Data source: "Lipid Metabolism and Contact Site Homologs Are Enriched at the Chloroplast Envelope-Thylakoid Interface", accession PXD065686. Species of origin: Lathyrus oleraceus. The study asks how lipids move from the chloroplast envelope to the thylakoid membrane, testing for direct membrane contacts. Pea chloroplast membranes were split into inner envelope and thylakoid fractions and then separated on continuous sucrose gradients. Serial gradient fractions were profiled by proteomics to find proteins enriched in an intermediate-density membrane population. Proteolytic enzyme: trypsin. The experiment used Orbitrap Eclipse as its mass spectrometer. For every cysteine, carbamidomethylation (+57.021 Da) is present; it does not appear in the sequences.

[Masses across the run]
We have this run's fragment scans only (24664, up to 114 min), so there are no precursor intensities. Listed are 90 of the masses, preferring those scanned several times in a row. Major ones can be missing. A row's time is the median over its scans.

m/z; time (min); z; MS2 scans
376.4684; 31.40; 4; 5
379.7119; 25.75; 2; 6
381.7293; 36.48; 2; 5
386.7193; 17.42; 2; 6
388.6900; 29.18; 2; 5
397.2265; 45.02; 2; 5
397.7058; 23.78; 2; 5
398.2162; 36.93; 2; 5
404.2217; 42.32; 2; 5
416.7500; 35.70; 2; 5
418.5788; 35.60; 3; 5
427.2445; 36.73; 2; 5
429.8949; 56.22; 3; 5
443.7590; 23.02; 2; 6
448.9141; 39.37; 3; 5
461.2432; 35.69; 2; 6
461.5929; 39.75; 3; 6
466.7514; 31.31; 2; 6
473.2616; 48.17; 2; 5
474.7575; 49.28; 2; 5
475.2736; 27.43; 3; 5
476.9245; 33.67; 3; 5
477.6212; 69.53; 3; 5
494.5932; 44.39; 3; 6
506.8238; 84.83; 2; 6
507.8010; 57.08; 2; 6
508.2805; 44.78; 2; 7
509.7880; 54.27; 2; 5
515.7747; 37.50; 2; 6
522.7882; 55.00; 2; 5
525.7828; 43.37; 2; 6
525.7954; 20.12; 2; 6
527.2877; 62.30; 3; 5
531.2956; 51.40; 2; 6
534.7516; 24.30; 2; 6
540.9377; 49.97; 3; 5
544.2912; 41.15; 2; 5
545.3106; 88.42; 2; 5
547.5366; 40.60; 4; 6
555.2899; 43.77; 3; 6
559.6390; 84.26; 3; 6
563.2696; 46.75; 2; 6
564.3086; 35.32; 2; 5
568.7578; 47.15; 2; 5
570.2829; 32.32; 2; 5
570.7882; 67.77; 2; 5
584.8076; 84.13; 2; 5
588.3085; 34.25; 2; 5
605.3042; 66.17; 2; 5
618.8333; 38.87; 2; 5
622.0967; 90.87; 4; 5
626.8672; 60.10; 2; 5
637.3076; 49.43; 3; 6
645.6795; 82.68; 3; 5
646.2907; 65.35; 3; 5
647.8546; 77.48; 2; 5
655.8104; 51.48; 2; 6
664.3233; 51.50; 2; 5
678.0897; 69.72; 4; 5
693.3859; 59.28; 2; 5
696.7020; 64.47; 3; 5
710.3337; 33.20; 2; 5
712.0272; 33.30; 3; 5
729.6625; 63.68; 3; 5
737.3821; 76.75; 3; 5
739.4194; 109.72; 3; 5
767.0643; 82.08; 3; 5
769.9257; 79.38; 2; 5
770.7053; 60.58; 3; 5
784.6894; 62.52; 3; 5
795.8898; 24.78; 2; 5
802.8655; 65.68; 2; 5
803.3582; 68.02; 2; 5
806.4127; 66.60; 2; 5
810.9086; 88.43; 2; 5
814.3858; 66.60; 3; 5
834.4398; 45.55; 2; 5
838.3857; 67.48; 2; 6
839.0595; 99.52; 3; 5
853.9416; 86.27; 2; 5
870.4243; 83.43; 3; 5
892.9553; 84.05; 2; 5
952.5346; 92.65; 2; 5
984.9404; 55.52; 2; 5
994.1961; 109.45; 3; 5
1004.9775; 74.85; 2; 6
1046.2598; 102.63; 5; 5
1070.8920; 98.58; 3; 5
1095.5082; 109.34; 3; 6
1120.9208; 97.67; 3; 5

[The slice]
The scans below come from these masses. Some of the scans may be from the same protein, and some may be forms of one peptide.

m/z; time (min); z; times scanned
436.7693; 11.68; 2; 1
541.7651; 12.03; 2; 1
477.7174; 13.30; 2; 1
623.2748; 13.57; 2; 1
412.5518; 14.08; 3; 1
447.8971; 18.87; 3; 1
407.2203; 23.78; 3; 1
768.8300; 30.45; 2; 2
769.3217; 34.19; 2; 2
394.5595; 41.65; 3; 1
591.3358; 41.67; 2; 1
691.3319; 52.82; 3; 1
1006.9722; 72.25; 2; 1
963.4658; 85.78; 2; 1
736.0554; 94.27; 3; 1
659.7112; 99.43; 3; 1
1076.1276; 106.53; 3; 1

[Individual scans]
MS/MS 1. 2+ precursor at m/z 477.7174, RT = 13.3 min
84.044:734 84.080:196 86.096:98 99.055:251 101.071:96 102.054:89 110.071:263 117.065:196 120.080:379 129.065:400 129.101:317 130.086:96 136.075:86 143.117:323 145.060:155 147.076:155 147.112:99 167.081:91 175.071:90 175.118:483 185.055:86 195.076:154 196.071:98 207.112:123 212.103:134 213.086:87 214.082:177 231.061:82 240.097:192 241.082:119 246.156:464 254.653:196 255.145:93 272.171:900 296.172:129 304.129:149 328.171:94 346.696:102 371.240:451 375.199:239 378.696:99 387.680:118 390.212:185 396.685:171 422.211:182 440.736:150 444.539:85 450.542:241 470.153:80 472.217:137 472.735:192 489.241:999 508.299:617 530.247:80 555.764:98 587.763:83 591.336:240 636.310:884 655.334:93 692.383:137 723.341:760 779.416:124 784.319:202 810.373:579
Ion assignments: 175.12 y1; 246.16 y2; 375.20 y3; 489.24 y4; 636.31 y5; 723.34 y6; 810.37 y7; 145.06 b2; 472.22 y4-NH3; 396.69 y7-H2O²⁺; 214.08 b3-H2O; 117.07 a2; 84.04 imm. E-H2O; 102.05 imm. E; 120.08 imm. F
Top candidate: GSSSFNEAR (prob. 99%)
Protein: Ketol-acid reductoisomerase, chloroplastic (PGAAIR, O82043)

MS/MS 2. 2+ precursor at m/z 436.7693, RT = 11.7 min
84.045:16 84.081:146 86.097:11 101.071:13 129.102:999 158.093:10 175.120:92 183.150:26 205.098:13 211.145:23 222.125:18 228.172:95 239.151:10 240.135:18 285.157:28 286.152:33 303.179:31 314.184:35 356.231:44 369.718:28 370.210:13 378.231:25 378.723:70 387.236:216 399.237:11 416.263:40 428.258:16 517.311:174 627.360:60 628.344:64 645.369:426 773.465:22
Ion assignments: 175.12 y1; 303.18 y2; 416.26 y3; 517.31 y4; 645.37 y5; 773.47 y6; 387.24 y6²⁺; 228.17 b2; 356.23 b3; 158.09 y1-NH3; 286.15 y2-NH3; 399.24 y3-NH3; 627.36 y5-H2O; 628.34 y5-NH3; 314.18 y5-H2O²⁺; 378.23 y6-H2O²⁺; 378.72 y6-NH3²⁺; 211.15 b2-NH3; 428.26 precursor-NH3²⁺; 84.05 imm. Q-NH3; 84.08 imm. K-NH3; 86.10 imm. L/I; 101.07 imm. Q
Top candidate: VKQTLQR (prob. 99%)
Protein: ATP synthase subunit beta, chloroplastic (atpB, P05037)

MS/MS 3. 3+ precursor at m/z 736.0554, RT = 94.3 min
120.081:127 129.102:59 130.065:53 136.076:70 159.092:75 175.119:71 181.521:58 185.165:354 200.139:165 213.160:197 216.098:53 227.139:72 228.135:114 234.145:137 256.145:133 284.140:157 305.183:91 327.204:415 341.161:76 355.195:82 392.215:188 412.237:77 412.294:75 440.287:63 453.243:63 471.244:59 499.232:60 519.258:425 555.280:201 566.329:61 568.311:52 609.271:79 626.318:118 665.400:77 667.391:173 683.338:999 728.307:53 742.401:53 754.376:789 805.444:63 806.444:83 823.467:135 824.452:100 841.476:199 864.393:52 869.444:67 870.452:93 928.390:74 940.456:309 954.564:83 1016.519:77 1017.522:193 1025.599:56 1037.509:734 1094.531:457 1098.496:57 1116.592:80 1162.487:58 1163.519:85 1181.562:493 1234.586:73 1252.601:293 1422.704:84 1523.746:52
Ion assignments: 234.15 y2; 305.18 y3; 392.22 y4; 555.28 y5; 626.32 y6; 683.34 y7; 754.38 y8; 940.46 y9; 1037.51 y10; 519.26 y10²⁺; 1094.53 y11; 1181.56 y12; 1252.60 y13; 1422.70 y15; 1523.75 y16; 213.16 b2; 327.20 b3; 440.29 b4; 841.48 b9; 954.56 b10; 1025.60 b11; 129.10 y1-H2O; 1234.59 y13-H2O; 566.33 b6-H2O; 665.40 b7-H2O; 823.47 b9-H2O; 824.45 b9-NH3; 185.17 a2; 412.29 a4; 200.14 internal NI-CO; 216.10 internal ASG; 228.14 internal NI; 256.15 internal PW-CO; 284.14 internal PW; 341.16 internal GPW; 136.08 imm. Y; 159.09 imm. W
Top candidate: IVNIGSVTGLASGPWAGAYSASK (prob. 99%)
Protein: Ketoreductase domain-containing protein (KIW84_052652, A0A9D5AHQ7)

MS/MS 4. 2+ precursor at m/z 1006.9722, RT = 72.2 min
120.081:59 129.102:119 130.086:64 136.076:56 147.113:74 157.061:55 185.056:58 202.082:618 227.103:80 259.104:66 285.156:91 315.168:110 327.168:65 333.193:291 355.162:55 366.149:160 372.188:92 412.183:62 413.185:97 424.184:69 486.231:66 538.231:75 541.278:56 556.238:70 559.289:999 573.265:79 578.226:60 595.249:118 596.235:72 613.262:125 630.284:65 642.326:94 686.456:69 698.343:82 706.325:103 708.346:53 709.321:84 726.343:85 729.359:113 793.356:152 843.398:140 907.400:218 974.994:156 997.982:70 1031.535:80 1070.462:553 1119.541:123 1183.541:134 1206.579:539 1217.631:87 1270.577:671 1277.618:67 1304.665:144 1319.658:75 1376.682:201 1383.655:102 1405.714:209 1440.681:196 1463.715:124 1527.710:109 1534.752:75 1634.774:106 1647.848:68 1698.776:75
Ion assignments: 147.11 y1; 333.19 y2; 559.29 y4; 706.33 y5; 793.36 y6; 907.40 y7; 1070.46 y8; 1183.54 y9; 1270.58 y10; 1383.66 y11; 1440.68 y12; 1527.71 y13; 1698.78 y15; 202.08 b2; 315.17 b3; 372.19 b4; 486.23 b5; 573.27 b6; 630.28 b7; 129.10 y1-H2O; 130.09 y1-NH3; 541.28 y4-H2O; 642.33 y5-CH4SO; 729.36 y6-CH4SO; 843.40 y7-CH4SO; 1119.54 y9-CH4SO; 1206.58 y10-CH4SO; 1319.66 y11-CH4SO; 1376.68 y12-CH4SO; 1463.72 y13-CH4SO; 1634.77 y15-CH4SO; 185.06 b2-NH3; 355.16 b4-NH3; 556.24 b6-NH3; 613.26 b7-NH3; 726.34 b8-NH3; 227.10 internal PE; 259.10 internal GNS; 285.16 internal NIG; 413.19 internal PEW; 136.08 imm. Y
Top candidate: SNIGNSGISIYNSM(ox)PEWK (prob. 99%)
Protein: Ketoreductase domain-containing protein (KIW84_052652, A0A9D5AHQ7)

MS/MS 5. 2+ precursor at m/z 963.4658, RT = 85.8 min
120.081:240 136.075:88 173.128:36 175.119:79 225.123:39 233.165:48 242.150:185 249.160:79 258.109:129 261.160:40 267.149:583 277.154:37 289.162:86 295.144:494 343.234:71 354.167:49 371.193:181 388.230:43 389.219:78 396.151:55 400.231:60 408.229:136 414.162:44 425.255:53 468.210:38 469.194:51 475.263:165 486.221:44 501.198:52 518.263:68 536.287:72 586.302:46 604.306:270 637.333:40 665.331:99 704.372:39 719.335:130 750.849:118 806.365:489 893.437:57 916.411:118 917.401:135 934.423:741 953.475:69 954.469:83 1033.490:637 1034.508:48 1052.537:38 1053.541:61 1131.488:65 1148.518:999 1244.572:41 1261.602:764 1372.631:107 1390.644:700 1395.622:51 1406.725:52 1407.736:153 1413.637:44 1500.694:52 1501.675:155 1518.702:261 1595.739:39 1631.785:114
Ion assignments: 175.12 y1; 289.16 y2; 388.23 y3; 475.26 y4; 604.31 y5; 719.34 y6; 806.37 y7; 934.42 y8; 1033.49 y9; 1148.52 y10; 1261.60 y11; 1390.64 y12; 1518.70 y13; 1631.79 y14; 295.14 b2; 408.23 b3; 536.29 b4; 665.33 b5; 893.44 b7; 916.41 y8-H2O; 917.40 y8-NH3; 1131.49 y10-NH3; 1244.57 y11-NH3; 1372.63 y12-H2O; 1500.69 y13-H2O; 1501.68 y13-NH3; 750.85 y13-H2O²⁺; 267.15 a2; 637.33 a5; 954.47 precursor-H2O²⁺; 233.17 internal FL-CO; 242.15 internal LQ; 258.11 internal QE; 261.16 internal FL; 371.19 internal LQE; 389.22 internal FLQ; 486.22 internal QELD; 518.26 internal FLQE; 120.08 imm. F
Top candidate: FFLQELDVQSDESVNR (prob. 99%)
Protein: Ketoreductase domain-containing protein (KIW84_052652, A0A9D5AHQ7)

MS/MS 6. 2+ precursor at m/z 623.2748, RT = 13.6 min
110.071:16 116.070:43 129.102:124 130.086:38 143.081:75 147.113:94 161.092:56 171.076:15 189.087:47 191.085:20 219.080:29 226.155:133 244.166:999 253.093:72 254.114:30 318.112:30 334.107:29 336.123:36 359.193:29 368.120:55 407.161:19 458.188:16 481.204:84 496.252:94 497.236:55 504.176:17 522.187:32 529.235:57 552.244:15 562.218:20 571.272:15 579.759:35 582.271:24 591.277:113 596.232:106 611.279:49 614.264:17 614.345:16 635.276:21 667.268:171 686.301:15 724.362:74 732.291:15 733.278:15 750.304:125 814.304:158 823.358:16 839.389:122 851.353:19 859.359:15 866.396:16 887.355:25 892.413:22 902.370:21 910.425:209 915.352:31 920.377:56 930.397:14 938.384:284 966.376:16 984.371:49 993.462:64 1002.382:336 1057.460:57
Ion assignments: 147.11 y1; 244.17 y2; 359.19 y3; 496.25 y4; 611.28 y5; 724.36 y6; 839.39 y7; 910.43 y8; 1057.46 y9; 529.24 y9²⁺; 579.76 y10²⁺; 189.09 b2; 336.12 b3; 407.16 b4; 522.19 b5; 635.28 b6; 750.30 b7; 887.36 b8; 1002.38 b9; 129.10 y1-H2O; 130.09 y1-NH3; 226.16 y2-H2O; 892.41 y8-H2O; 993.46 y9-CH4SO; 497.24 y9-CH4SO²⁺; 171.08 b2-H2O; 318.11 b3-H2O; 458.19 b5-CH4SO; 504.18 b5-H2O; 571.27 b6-CH4SO; 686.30 b7-CH4SO; 732.29 b7-H2O; 823.36 b8-CH4SO; 938.38 b9-CH4SO; 984.37 b9-H2O; 161.09 a2; 859.36 a8; 591.28 precursor-CH4SO²⁺; 614.26 precursor-H2O²⁺; 191.09 internal M(ox)A-CO; 219.08 internal M(ox)A; 253.09 internal DH; 334.11 internal M(ox)AD; 368.12 internal DHD; 481.20 internal DLDH; 110.07 imm. H
Top candidate: STM(ox)ADLDHDPK (prob. 99%)
Protein: Ketoreductase domain-containing protein (KIW84_052652, A0A9D5AHQ7)

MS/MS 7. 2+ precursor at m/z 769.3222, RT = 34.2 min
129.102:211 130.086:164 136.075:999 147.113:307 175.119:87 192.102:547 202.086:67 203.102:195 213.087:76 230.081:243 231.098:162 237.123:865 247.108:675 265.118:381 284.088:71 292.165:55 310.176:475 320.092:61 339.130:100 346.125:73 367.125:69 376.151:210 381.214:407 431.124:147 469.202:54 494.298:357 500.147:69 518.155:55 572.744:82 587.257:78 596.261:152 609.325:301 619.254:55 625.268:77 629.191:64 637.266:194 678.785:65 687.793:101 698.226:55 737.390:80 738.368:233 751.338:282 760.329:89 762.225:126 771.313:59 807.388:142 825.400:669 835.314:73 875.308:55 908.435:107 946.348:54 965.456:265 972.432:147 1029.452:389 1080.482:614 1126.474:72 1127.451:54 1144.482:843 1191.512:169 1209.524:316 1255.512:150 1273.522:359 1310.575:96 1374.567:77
Ion assignments: 147.11 y1; 310.18 y2; 381.21 y3; 494.30 y4; 609.33 y5; 738.37 y6; 825.40 y7; 972.43 y8; 1029.45 y9; 1144.48 y10; 572.74 y10²⁺; 1273.52 y11; 637.27 y11²⁺; 1374.57 y12; 687.79 y12²⁺; 265.12 b2; 129.10 y1-H2O; 130.09 y1-NH3; 292.17 y2-H2O; 807.39 y7-H2O; 908.44 y8-CH4SO; 965.46 y9-CH4SO; 1080.48 y10-CH4SO; 1126.47 y10-H2O; 1127.45 y10-NH3; 1209.52 y11-CH4SO; 1255.51 y11-H2O; 1310.58 y12-CH4SO; 678.79 y12-H2O²⁺; 247.11 b2-H2O; 376.15 b3-H2O; 237.12 a2; 203.10 internal TE-CO; 213.09 internal TE-H2O; 231.10 internal TE; 320.09 internal N(deam)GM(ox); 346.13 internal TEN(deam); 136.08 imm. Y
Top candidate: YTEN(deam)GM(ox)SEDLAYK (prob. 99%)
Protein: Ketol-acid reductoisomerase, chloroplastic (PGAAIR, O82043)

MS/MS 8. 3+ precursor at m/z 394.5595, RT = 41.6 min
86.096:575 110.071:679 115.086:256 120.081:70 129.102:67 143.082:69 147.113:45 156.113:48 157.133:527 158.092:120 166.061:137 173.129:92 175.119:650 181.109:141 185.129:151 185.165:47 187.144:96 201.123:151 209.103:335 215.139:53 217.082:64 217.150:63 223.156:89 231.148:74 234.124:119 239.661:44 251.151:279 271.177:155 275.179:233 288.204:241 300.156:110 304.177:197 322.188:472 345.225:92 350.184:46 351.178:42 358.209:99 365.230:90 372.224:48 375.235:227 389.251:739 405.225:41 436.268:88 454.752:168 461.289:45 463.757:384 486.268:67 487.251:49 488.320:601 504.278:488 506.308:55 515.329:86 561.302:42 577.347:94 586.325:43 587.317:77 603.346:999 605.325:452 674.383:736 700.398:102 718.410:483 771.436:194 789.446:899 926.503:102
Ion assignments: 175.12 y1; 288.20 y2; 389.25 y3; 504.28 y4; 605.33 y5; 718.41 y6; 789.45 y7; 926.50 y8; 463.76 y8²⁺; 143.08 b2; 577.35 b6; 158.09 y1-NH3; 271.18 y2-NH3; 372.22 y3-NH3; 486.27 y4-H2O; 487.25 y4-NH3; 587.32 y5-H2O; 700.40 y6-H2O; 771.44 y7-H2O; 454.75 y8-H2O²⁺; 115.09 a2; 157.13 internal AI-CO; 181.11 internal HA-CO; 185.13 internal AI; 187.14 internal LT-CO; 209.10 internal HA; 215.14 internal LT; 217.08 internal TD; 223.16 internal IH-CO; 251.15 internal IH; 322.19 internal AIH; 86.10 imm. L/I; 110.07 imm. H
Top candidate: AAIHALTDTLR (prob. 99%)
Protein: Ketoreductase domain-containing protein (KIW84_052652, A0A9D5AHQ7)

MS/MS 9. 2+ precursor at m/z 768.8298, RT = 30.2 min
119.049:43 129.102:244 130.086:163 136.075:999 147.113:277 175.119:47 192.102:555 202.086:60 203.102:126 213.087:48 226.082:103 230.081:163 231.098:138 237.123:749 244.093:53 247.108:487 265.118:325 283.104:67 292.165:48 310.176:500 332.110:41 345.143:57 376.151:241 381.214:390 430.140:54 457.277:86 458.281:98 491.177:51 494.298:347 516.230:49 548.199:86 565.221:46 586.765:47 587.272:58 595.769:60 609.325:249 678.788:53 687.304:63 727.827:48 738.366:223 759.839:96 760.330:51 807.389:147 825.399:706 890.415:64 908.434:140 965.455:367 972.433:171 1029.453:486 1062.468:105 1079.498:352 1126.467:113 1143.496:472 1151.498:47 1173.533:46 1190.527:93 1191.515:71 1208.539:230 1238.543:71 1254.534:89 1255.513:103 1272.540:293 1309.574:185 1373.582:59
Compared with scan 7, this peptide measures about 0.98 Da lighter. Shared peaks include scan 7's y2, y3, y4, y5, y6, y7, y8 and y9. Moved by the same mass, divided by the ion's charge: that scan's y10 to 1143.50, y11 to 1272.54, y12 to 1373.58, y12²⁺ to 687.30.
Ion assignments: 147.11 y1; 310.18 y2; 381.21 y3; 494.30 y4; 609.33 y5; 738.37 y6; 825.40 y7; 972.43 y8; 1029.45 y9; 1143.50 y10; 1272.54 y11; 1373.58 y12; 687.30 y12²⁺; 265.12 b2; 565.22 b5; 129.10 y1-H2O; 130.09 y1-NH3; 292.17 y2-H2O; 807.39 y7-H2O; 908.43 y8-CH4SO; 965.46 y9-CH4SO; 1079.50 y10-CH4SO; 1126.47 y10-NH3; 1208.54 y11-CH4SO; 1254.53 y11-H2O; 1255.51 y11-NH3; 678.79 y12-NH3²⁺; 247.11 b2-H2O; 376.15 b3-H2O; 491.18 b4-NH3; 548.20 b5-NH3; 237.12 a2; 203.10 internal TE-CO; 213.09 internal TE-H2O; 226.08 internal EN-H2O; 231.10 internal TE; 244.09 internal EN; 332.11 internal SED; 345.14 internal TEN; 136.08 imm. Y
Top candidate: YTENGM(ox)SEDLAYK (prob. 99%)
Protein: Ketol-acid reductoisomerase, chloroplastic (PGAAIR, O82043)

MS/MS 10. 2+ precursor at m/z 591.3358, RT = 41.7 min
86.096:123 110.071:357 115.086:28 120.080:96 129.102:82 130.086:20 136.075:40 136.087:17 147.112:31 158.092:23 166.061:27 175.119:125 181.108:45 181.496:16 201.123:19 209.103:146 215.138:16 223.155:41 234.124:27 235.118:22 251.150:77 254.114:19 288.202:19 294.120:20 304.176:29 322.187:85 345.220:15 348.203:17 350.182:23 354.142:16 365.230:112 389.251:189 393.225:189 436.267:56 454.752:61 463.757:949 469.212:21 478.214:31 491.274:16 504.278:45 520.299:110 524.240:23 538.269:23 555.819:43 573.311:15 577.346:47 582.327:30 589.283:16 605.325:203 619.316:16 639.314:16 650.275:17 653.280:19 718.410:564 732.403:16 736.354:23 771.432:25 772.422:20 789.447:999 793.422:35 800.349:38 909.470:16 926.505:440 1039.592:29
Same neutral mass as scan 8, at another charge and at about the same time. Recurring here: scan 8's y2, y3, y4, y5, y6, y7, y8 and y8²⁺.
Ion assignments: 175.12 y1; 288.20 y2; 389.25 y3; 504.28 y4; 605.33 y5; 718.41 y6; 789.45 y7; 926.51 y8; 463.76 y8²⁺; 1039.59 y9; 520.30 y9²⁺; 555.82 y10²⁺; 393.23 b4; 577.35 b6; 793.42 b8; 158.09 y1-NH3; 771.43 y7-H2O; 772.42 y7-NH3; 454.75 y8-H2O²⁺; 115.09 a2; 365.23 a4; 582.33 precursor-H2O²⁺; 181.11 internal HA-CO; 209.10 internal HA; 215.14 internal LT; 223.16 internal IH-CO; 251.15 internal IH; 322.19 internal AIH; 86.10 imm. L/I; 110.07 imm. H
Top candidate: AAIHALTDTLR (prob. 99%)
Protein: Ketoreductase domain-containing protein (KIW84_052652, A0A9D5AHQ7)

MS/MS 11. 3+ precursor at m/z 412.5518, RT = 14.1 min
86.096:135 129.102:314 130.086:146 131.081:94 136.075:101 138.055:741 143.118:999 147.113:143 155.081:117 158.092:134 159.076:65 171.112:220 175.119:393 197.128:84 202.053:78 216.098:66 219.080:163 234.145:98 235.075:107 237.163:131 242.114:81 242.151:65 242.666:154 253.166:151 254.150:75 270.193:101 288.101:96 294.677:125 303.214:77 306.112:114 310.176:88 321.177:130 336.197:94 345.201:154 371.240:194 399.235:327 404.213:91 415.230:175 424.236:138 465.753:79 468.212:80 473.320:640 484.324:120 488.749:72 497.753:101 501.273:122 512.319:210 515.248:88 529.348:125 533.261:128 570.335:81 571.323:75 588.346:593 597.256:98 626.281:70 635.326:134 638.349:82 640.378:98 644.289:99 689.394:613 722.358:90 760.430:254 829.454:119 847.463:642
Ion assignments: 175.12 y1; 303.21 y2; 473.32 y4; 237.16 y4²⁺; 588.35 y5; 294.68 y5²⁺; 689.39 y6; 345.20 y6²⁺; 760.43 y7; 847.46 y8; 424.24 y8²⁺; 497.75 y9²⁺; 171.11 b2; 242.15 b3; 158.09 y1-NH3; 570.34 y5-H2O; 571.32 y5-NH3; 336.20 y6-H2O²⁺; 829.45 y8-H2O; 415.23 y8-H2O²⁺; 465.75 y9-CH4SO²⁺; 488.75 y9-H2O²⁺; 143.12 a2; 131.08 internal SA-CO; 159.08 internal SA; 219.08 internal AM(ox); 235.08 internal M(ox)S; 288.10 internal AM(ox)S-H2O; 306.11 internal AM(ox)S; 86.10 imm. L/I
Top candidate: AVAM(ox)SATDGLKR (prob. 99%)
Protein: ATP synthase subunit beta, chloroplastic (atpB, P05037)
Probably co-isolated: LRELQEM(ox)SSK, 3+, precursor 412.88. Ions: 147.11 y1; 234.15 y2; 270.19 b2; 321.18 y3; 399.24 b3; 468.21 y4; 512.32 b4; 597.26 y5; 640.38 b5

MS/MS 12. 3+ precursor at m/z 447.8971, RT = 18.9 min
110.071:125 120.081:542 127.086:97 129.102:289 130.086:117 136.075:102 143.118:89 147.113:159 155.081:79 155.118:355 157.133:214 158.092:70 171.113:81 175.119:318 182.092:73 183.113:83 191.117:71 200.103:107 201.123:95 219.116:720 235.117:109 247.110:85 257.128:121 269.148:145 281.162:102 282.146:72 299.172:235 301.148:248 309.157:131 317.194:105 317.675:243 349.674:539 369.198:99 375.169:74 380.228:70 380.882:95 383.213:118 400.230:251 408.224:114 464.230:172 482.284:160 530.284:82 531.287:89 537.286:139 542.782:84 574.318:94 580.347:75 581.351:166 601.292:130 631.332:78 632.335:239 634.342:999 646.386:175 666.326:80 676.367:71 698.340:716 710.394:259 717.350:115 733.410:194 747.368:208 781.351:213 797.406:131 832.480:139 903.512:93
Ion assignments: 175.12 y1; 317.19 y3; 464.23 y4; 601.29 y5; 301.15 y5²⁺; 698.34 y6; 349.67 y6²⁺; 797.41 y7; 247.11 b2; 375.17 b3; 158.09 y1-NH3; 400.23 y4-CH4SO; 537.29 y5-CH4SO; 269.15 y5-CH4SO²⁺; 634.34 y6-CH4SO; 317.68 y6-CH4SO²⁺; 733.41 y7-CH4SO; 832.48 y8-CH4SO; 903.51 y9-CH4SO; 183.11 b2-CH4SO; 580.35 b6-CH4SO; 219.12 a2; 299.17 internal VQA; 110.07 imm. H
Top candidate: M(ox)VQAVVPHM(ox)AAR (prob. 99%)
Protein: Ketoreductase domain-containing protein (KIW84_052652, A0A9D5AHQ7)
Probably co-isolated: ALEVIHGR, 2+, precursor 447.76. Ions: 369.20 y3; 482.28 y4; 581.35 y5; 710.39 y6

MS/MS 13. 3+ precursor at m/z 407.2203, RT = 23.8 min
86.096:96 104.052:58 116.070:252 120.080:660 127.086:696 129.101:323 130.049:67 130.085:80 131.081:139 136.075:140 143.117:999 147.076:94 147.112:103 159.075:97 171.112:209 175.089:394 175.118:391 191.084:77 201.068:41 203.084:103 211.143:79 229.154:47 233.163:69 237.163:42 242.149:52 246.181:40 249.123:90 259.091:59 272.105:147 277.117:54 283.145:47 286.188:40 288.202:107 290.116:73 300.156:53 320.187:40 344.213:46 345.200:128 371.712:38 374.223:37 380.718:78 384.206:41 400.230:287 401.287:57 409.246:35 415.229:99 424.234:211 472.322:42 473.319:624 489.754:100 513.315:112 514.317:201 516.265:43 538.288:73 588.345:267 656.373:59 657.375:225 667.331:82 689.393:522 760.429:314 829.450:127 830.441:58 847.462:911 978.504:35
Relative to scan 11, this peptide measures about 15.99 Da lighter. Recurring here: scan 11's y4, y4²⁺, y5, y6, y6²⁺, y7, y8 and y8²⁺. Shifted by that mass, divided by the ion's charge: that scan's y9²⁺ to 489.75.
Ion assignments: 175.12 y1; 473.32 y4; 237.16 y4²⁺; 588.35 y5; 689.39 y6; 345.20 y6²⁺; 760.43 y7; 380.72 y7²⁺; 847.46 y8; 424.23 y8²⁺; 978.50 y9; 489.75 y9²⁺; 171.11 b2; 242.15 b3; 286.19 y2-NH3; 371.71 y7-H2O²⁺; 829.45 y8-H2O; 830.44 y8-NH3; 415.23 y8-H2O²⁺; 516.27 y10-H2O²⁺; 143.12 a2; 131.08 internal SA-CO; 159.08 internal SA; 175.09 internal AM-CO; 203.08 internal AM; 272.11 internal AMS-H2O; 290.12 internal AMS; 86.10 imm. L/I; 104.05 imm. M
Top candidate: AVAMSATDGLKR (prob. 99%)
Protein: ATP synthase subunit beta, chloroplastic (atpB, P05037)

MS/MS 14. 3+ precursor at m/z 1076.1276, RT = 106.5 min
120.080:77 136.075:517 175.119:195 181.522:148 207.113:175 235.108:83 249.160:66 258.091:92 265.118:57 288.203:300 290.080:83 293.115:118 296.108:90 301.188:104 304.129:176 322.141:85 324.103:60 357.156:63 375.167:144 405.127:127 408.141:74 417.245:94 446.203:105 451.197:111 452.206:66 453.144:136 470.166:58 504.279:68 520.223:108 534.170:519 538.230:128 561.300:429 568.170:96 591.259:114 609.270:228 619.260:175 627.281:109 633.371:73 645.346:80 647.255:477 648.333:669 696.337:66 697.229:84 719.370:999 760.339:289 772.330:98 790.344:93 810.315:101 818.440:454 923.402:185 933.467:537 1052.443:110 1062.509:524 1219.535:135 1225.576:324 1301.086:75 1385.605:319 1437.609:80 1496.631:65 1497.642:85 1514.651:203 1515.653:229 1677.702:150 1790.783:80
Ion assignments: 175.12 y1; 288.20 y2; 417.25 y3; 504.28 y4; 561.30 y5; 648.33 y6; 719.37 y7; 818.44 y8; 933.47 y9; 1062.51 y10; 1225.58 y11; 1385.61 y12; 1514.65 y13; 1677.70 y14; 1790.78 y15; 1496.63 y25²⁺; 235.11 b2; 322.14 b3; 627.28 b6; 790.34 b7; 304.13 b3-H2O; 375.17 b4-H2O; 609.27 b6-H2O; 772.33 b7-H2O; 207.11 a2; 258.09 internal PC; 265.12 internal YE-CO; 290.08 internal EC; 293.12 internal YE; 296.11 internal CY-CO; 324.10 internal CY; 405.13 internal PCM(ox); 408.14 internal YED; 453.14 internal YEC; 534.17 internal PCM(ox)E; 568.17 internal CYED; 647.26 internal PCM(ox)EI; 760.34 internal PCM(ox)EIL; 120.08 imm. F; 136.08 imm. Y; 1515.65 y13+i
Top candidate: AYSASFYPCM(ox)EILYECYEDVASGSEIR (prob. 99%)
Protein: Ketol-acid reductoisomerase, chloroplastic (PGAAIR, O82043)

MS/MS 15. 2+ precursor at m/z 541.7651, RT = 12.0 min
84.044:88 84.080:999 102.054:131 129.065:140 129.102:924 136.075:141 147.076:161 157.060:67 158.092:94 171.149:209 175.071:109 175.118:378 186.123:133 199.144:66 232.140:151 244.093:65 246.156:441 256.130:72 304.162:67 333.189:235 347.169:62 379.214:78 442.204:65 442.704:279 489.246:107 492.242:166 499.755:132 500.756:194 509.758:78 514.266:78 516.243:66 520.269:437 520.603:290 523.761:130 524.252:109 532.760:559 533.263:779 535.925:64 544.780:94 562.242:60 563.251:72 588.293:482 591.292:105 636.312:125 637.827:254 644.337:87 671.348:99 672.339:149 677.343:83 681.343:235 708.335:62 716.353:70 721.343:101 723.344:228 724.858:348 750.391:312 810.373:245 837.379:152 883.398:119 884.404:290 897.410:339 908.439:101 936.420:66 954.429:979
Against scan 1, the neutral mass is about 128.10 Da heavier. The peaks in common include that scan's y1, y2, y4, y5, y6 and y7.
Ion assignments: 175.12 y1; 246.16 y2; 489.25 y4; 636.31 y5; 723.34 y6; 810.37 y7; 897.41 y8; 954.43 y9; 186.12 b2; 708.34 b7; 837.38 b8; 158.09 y1-NH3; 936.42 y9-H2O; 256.13 b3-NH3; 532.76 precursor-H2O²⁺; 84.04 imm. E-H2O; 84.08 imm. K-NH3; 102.05 imm. E
Top candidate: KGSSSFNEAR (prob. 99%)
Protein: Ketol-acid reductoisomerase, chloroplastic (PGAAIR, O82043)

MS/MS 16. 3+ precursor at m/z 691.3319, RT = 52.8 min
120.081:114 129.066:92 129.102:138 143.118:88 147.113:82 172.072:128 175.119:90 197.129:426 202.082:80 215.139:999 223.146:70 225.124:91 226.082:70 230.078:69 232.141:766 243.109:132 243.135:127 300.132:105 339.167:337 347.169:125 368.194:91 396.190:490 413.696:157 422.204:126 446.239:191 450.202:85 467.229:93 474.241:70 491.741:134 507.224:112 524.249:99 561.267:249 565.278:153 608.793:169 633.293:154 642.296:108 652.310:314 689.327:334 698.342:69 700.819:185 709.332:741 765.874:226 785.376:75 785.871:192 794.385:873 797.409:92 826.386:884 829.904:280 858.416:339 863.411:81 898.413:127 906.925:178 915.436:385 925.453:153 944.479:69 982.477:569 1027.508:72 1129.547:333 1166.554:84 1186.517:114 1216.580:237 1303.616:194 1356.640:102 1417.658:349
Ion assignments: 175.12 y1; 232.14 y2; 347.17 y3; 446.24 y4; 561.27 y5; 689.33 y6; 826.39 y7; 413.70 y7²⁺; 925.45 y8; 982.48 y9; 491.74 y9²⁺; 1129.55 y10; 565.28 y10²⁺; 1216.58 y11; 608.79 y11²⁺; 1303.62 y12; 652.31 y12²⁺; 1417.66 y13; 709.33 y13²⁺; 765.87 y14²⁺; 794.39 y15²⁺; 829.90 y16²⁺; 858.42 y17²⁺; 915.44 y18²⁺; 243.14 b2; 700.82 y13-NH3²⁺; 785.38 y15-H2O²⁺; 785.87 y15-NH3²⁺; 906.93 y18-NH3²⁺; 225.12 b2-H2O; 339.17 b3-H2O; 396.19 b4-H2O; 467.23 b5-H2O; 524.25 b6-H2O; 215.14 a2; 129.07 internal GA; 172.07 internal NG; 202.08 internal NS; 243.11 internal NGA; 300.13 internal NGAG; 120.08 imm. F
Top candidate: EINGAGINSSFGVHQDVDGR (prob. 99%)
Protein: Ketol-acid reductoisomerase, chloroplastic (PGAAIR, O82043)

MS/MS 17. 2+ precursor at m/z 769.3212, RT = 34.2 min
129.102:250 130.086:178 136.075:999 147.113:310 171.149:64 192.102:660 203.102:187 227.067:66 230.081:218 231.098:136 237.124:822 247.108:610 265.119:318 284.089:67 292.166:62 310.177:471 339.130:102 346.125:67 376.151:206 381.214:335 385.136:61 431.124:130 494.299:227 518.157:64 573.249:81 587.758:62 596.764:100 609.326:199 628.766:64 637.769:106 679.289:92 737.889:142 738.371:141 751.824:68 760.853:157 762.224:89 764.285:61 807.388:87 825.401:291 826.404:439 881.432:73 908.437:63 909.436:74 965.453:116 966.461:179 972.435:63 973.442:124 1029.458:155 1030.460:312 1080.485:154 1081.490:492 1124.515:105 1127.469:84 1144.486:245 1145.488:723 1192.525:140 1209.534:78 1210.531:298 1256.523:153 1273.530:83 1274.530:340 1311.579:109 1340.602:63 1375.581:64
The same precursor as scan 7 and at about the same time. Recurring here: scan 7's y4, y5, y6, y7, y8, y9, y10 and y11.
Ion assignments: 147.11 y1; 310.18 y2; 381.21 y3; 494.30 y4; 609.33 y5; 738.37 y6; 825.40 y7; 972.44 y8; 1029.46 y9; 1144.49 y10; 1273.53 y11; 265.12 b2; 129.10 y1-H2O; 130.09 y1-NH3; 292.17 y2-H2O; 807.39 y7-H2O; 908.44 y8-CH4SO; 1080.49 y10-CH4SO; 1127.47 y10-NH3; 1209.53 y11-CH4SO; 247.11 b2-H2O; 376.15 b3-H2O; 237.12 a2; 203.10 internal TE-CO; 231.10 internal TE; 346.13 internal TEN(deam); 136.08 imm. Y
Top candidate: YTEN(deam)GM(ox)SEDLAYK (prob. 98%)
Protein: Ketol-acid reductoisomerase, chloroplastic (PGAAIR, O82043)

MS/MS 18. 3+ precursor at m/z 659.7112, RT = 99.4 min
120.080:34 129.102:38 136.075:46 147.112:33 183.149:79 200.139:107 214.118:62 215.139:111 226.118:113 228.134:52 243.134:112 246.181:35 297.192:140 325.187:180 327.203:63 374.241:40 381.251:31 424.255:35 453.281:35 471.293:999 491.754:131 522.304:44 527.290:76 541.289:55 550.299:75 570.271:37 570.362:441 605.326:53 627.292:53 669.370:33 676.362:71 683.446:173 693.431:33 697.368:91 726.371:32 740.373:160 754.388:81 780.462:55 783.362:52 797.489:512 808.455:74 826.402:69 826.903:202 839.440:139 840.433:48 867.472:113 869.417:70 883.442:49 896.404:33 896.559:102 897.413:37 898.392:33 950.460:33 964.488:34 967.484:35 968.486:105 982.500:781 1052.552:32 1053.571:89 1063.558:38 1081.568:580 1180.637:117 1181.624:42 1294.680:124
Ion assignments: 147.11 y1; 246.18 y2; 374.24 y4; 471.29 y5; 570.36 y6; 683.45 y7; 797.49 y8; 896.56 y9; 243.13 b2; 550.30 b5; 697.37 b6; 754.39 b7; 867.47 b8; 982.50 b9; 491.75 b9²⁺; 1081.57 b10; 541.29 b10²⁺; 1180.64 b11; 1294.68 b12; 129.10 y1-H2O; 780.46 y8-NH3; 964.49 b9-H2O; 1063.56 b10-H2O; 215.14 a2; 522.30 a5; 669.37 a6; 1053.57 a10; 200.14 internal NI-CO; 214.12 internal VN; 226.12 internal PGA; 228.13 internal NI; 325.19 internal VPGA; 327.20 internal VNI; 424.26 internal NIVP; 120.08 imm. F
Top candidate: LELGHFGIDVVNIVPGAVK (prob. 99%)
Protein: Ketoreductase domain-containing protein (KIW84_052652, A0A9D5AHQ7)

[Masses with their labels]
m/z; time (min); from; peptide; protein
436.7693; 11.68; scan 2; VKQTLQR; atpB
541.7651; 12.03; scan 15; KGSSSFNEAR; PGAAIR
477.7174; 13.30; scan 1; GSSSFNEAR; PGAAIR
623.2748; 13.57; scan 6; STM(ox)ADLDHDPK; Ketoreductase domain-containing protein (A0A9D5AHQ7)
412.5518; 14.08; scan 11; AVAM(ox)SATDGLKR; atpB
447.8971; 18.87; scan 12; M(ox)VQAVVPHM(ox)AAR; Ketoreductase domain-containing protein (A0A9D5AHQ7)
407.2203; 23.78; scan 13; AVAMSATDGLKR; atpB
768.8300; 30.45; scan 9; YTENGM(ox)SEDLAYK; PGAAIR
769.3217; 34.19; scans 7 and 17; YTEN(deam)GM(ox)SEDLAYK; PGAAIR
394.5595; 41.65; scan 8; AAIHALTDTLR; Ketoreductase domain-containing protein (A0A9D5AHQ7)
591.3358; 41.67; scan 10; AAIHALTDTLR; Ketoreductase domain-containing protein (A0A9D5AHQ7)
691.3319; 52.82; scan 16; EINGAGINSSFGVHQDVDGR; PGAAIR
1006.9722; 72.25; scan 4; SNIGNSGISIYNSM(ox)PEWK; Ketoreductase domain-containing protein (A0A9D5AHQ7)
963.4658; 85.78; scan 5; FFLQELDVQSDESVNR; Ketoreductase domain-containing protein (A0A9D5AHQ7)
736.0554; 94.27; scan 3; IVNIGSVTGLASGPWAGAYSASK; Ketoreductase domain-containing protein (A0A9D5AHQ7)
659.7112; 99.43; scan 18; LELGHFGIDVVNIVPGAVK; Ketoreductase domain-containing protein (A0A9D5AHQ7)
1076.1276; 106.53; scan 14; AYSASFYPCM(ox)EILYECYEDVASGSEIR; PGAAIR

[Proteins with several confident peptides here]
- Scans 1, 7, 9, 14, 15, 16 and 17: 5 peptides of Ketol-acid reductoisomerase, chloroplastic (PGAAIR, O82043). These scans cover residues 147-156, 251-270, 322-334 and 371-397 of its 581 residues.
- Scans 2, 11 and 13: 2 peptides of ATP synthase subunit beta, chloroplastic (atpB, P05037). These scans cover residues 76-87 and 391-397 of its 491 residues.
- Scans 3, 4, 5, 6, 8, 10, 12 and 18: 7 peptides of Ketoreductase domain-containing protein (KIW84_052652, A0A9D5AHQ7). These scans cover residues 48-74, 123-134 and 139-209 of its 283 residues.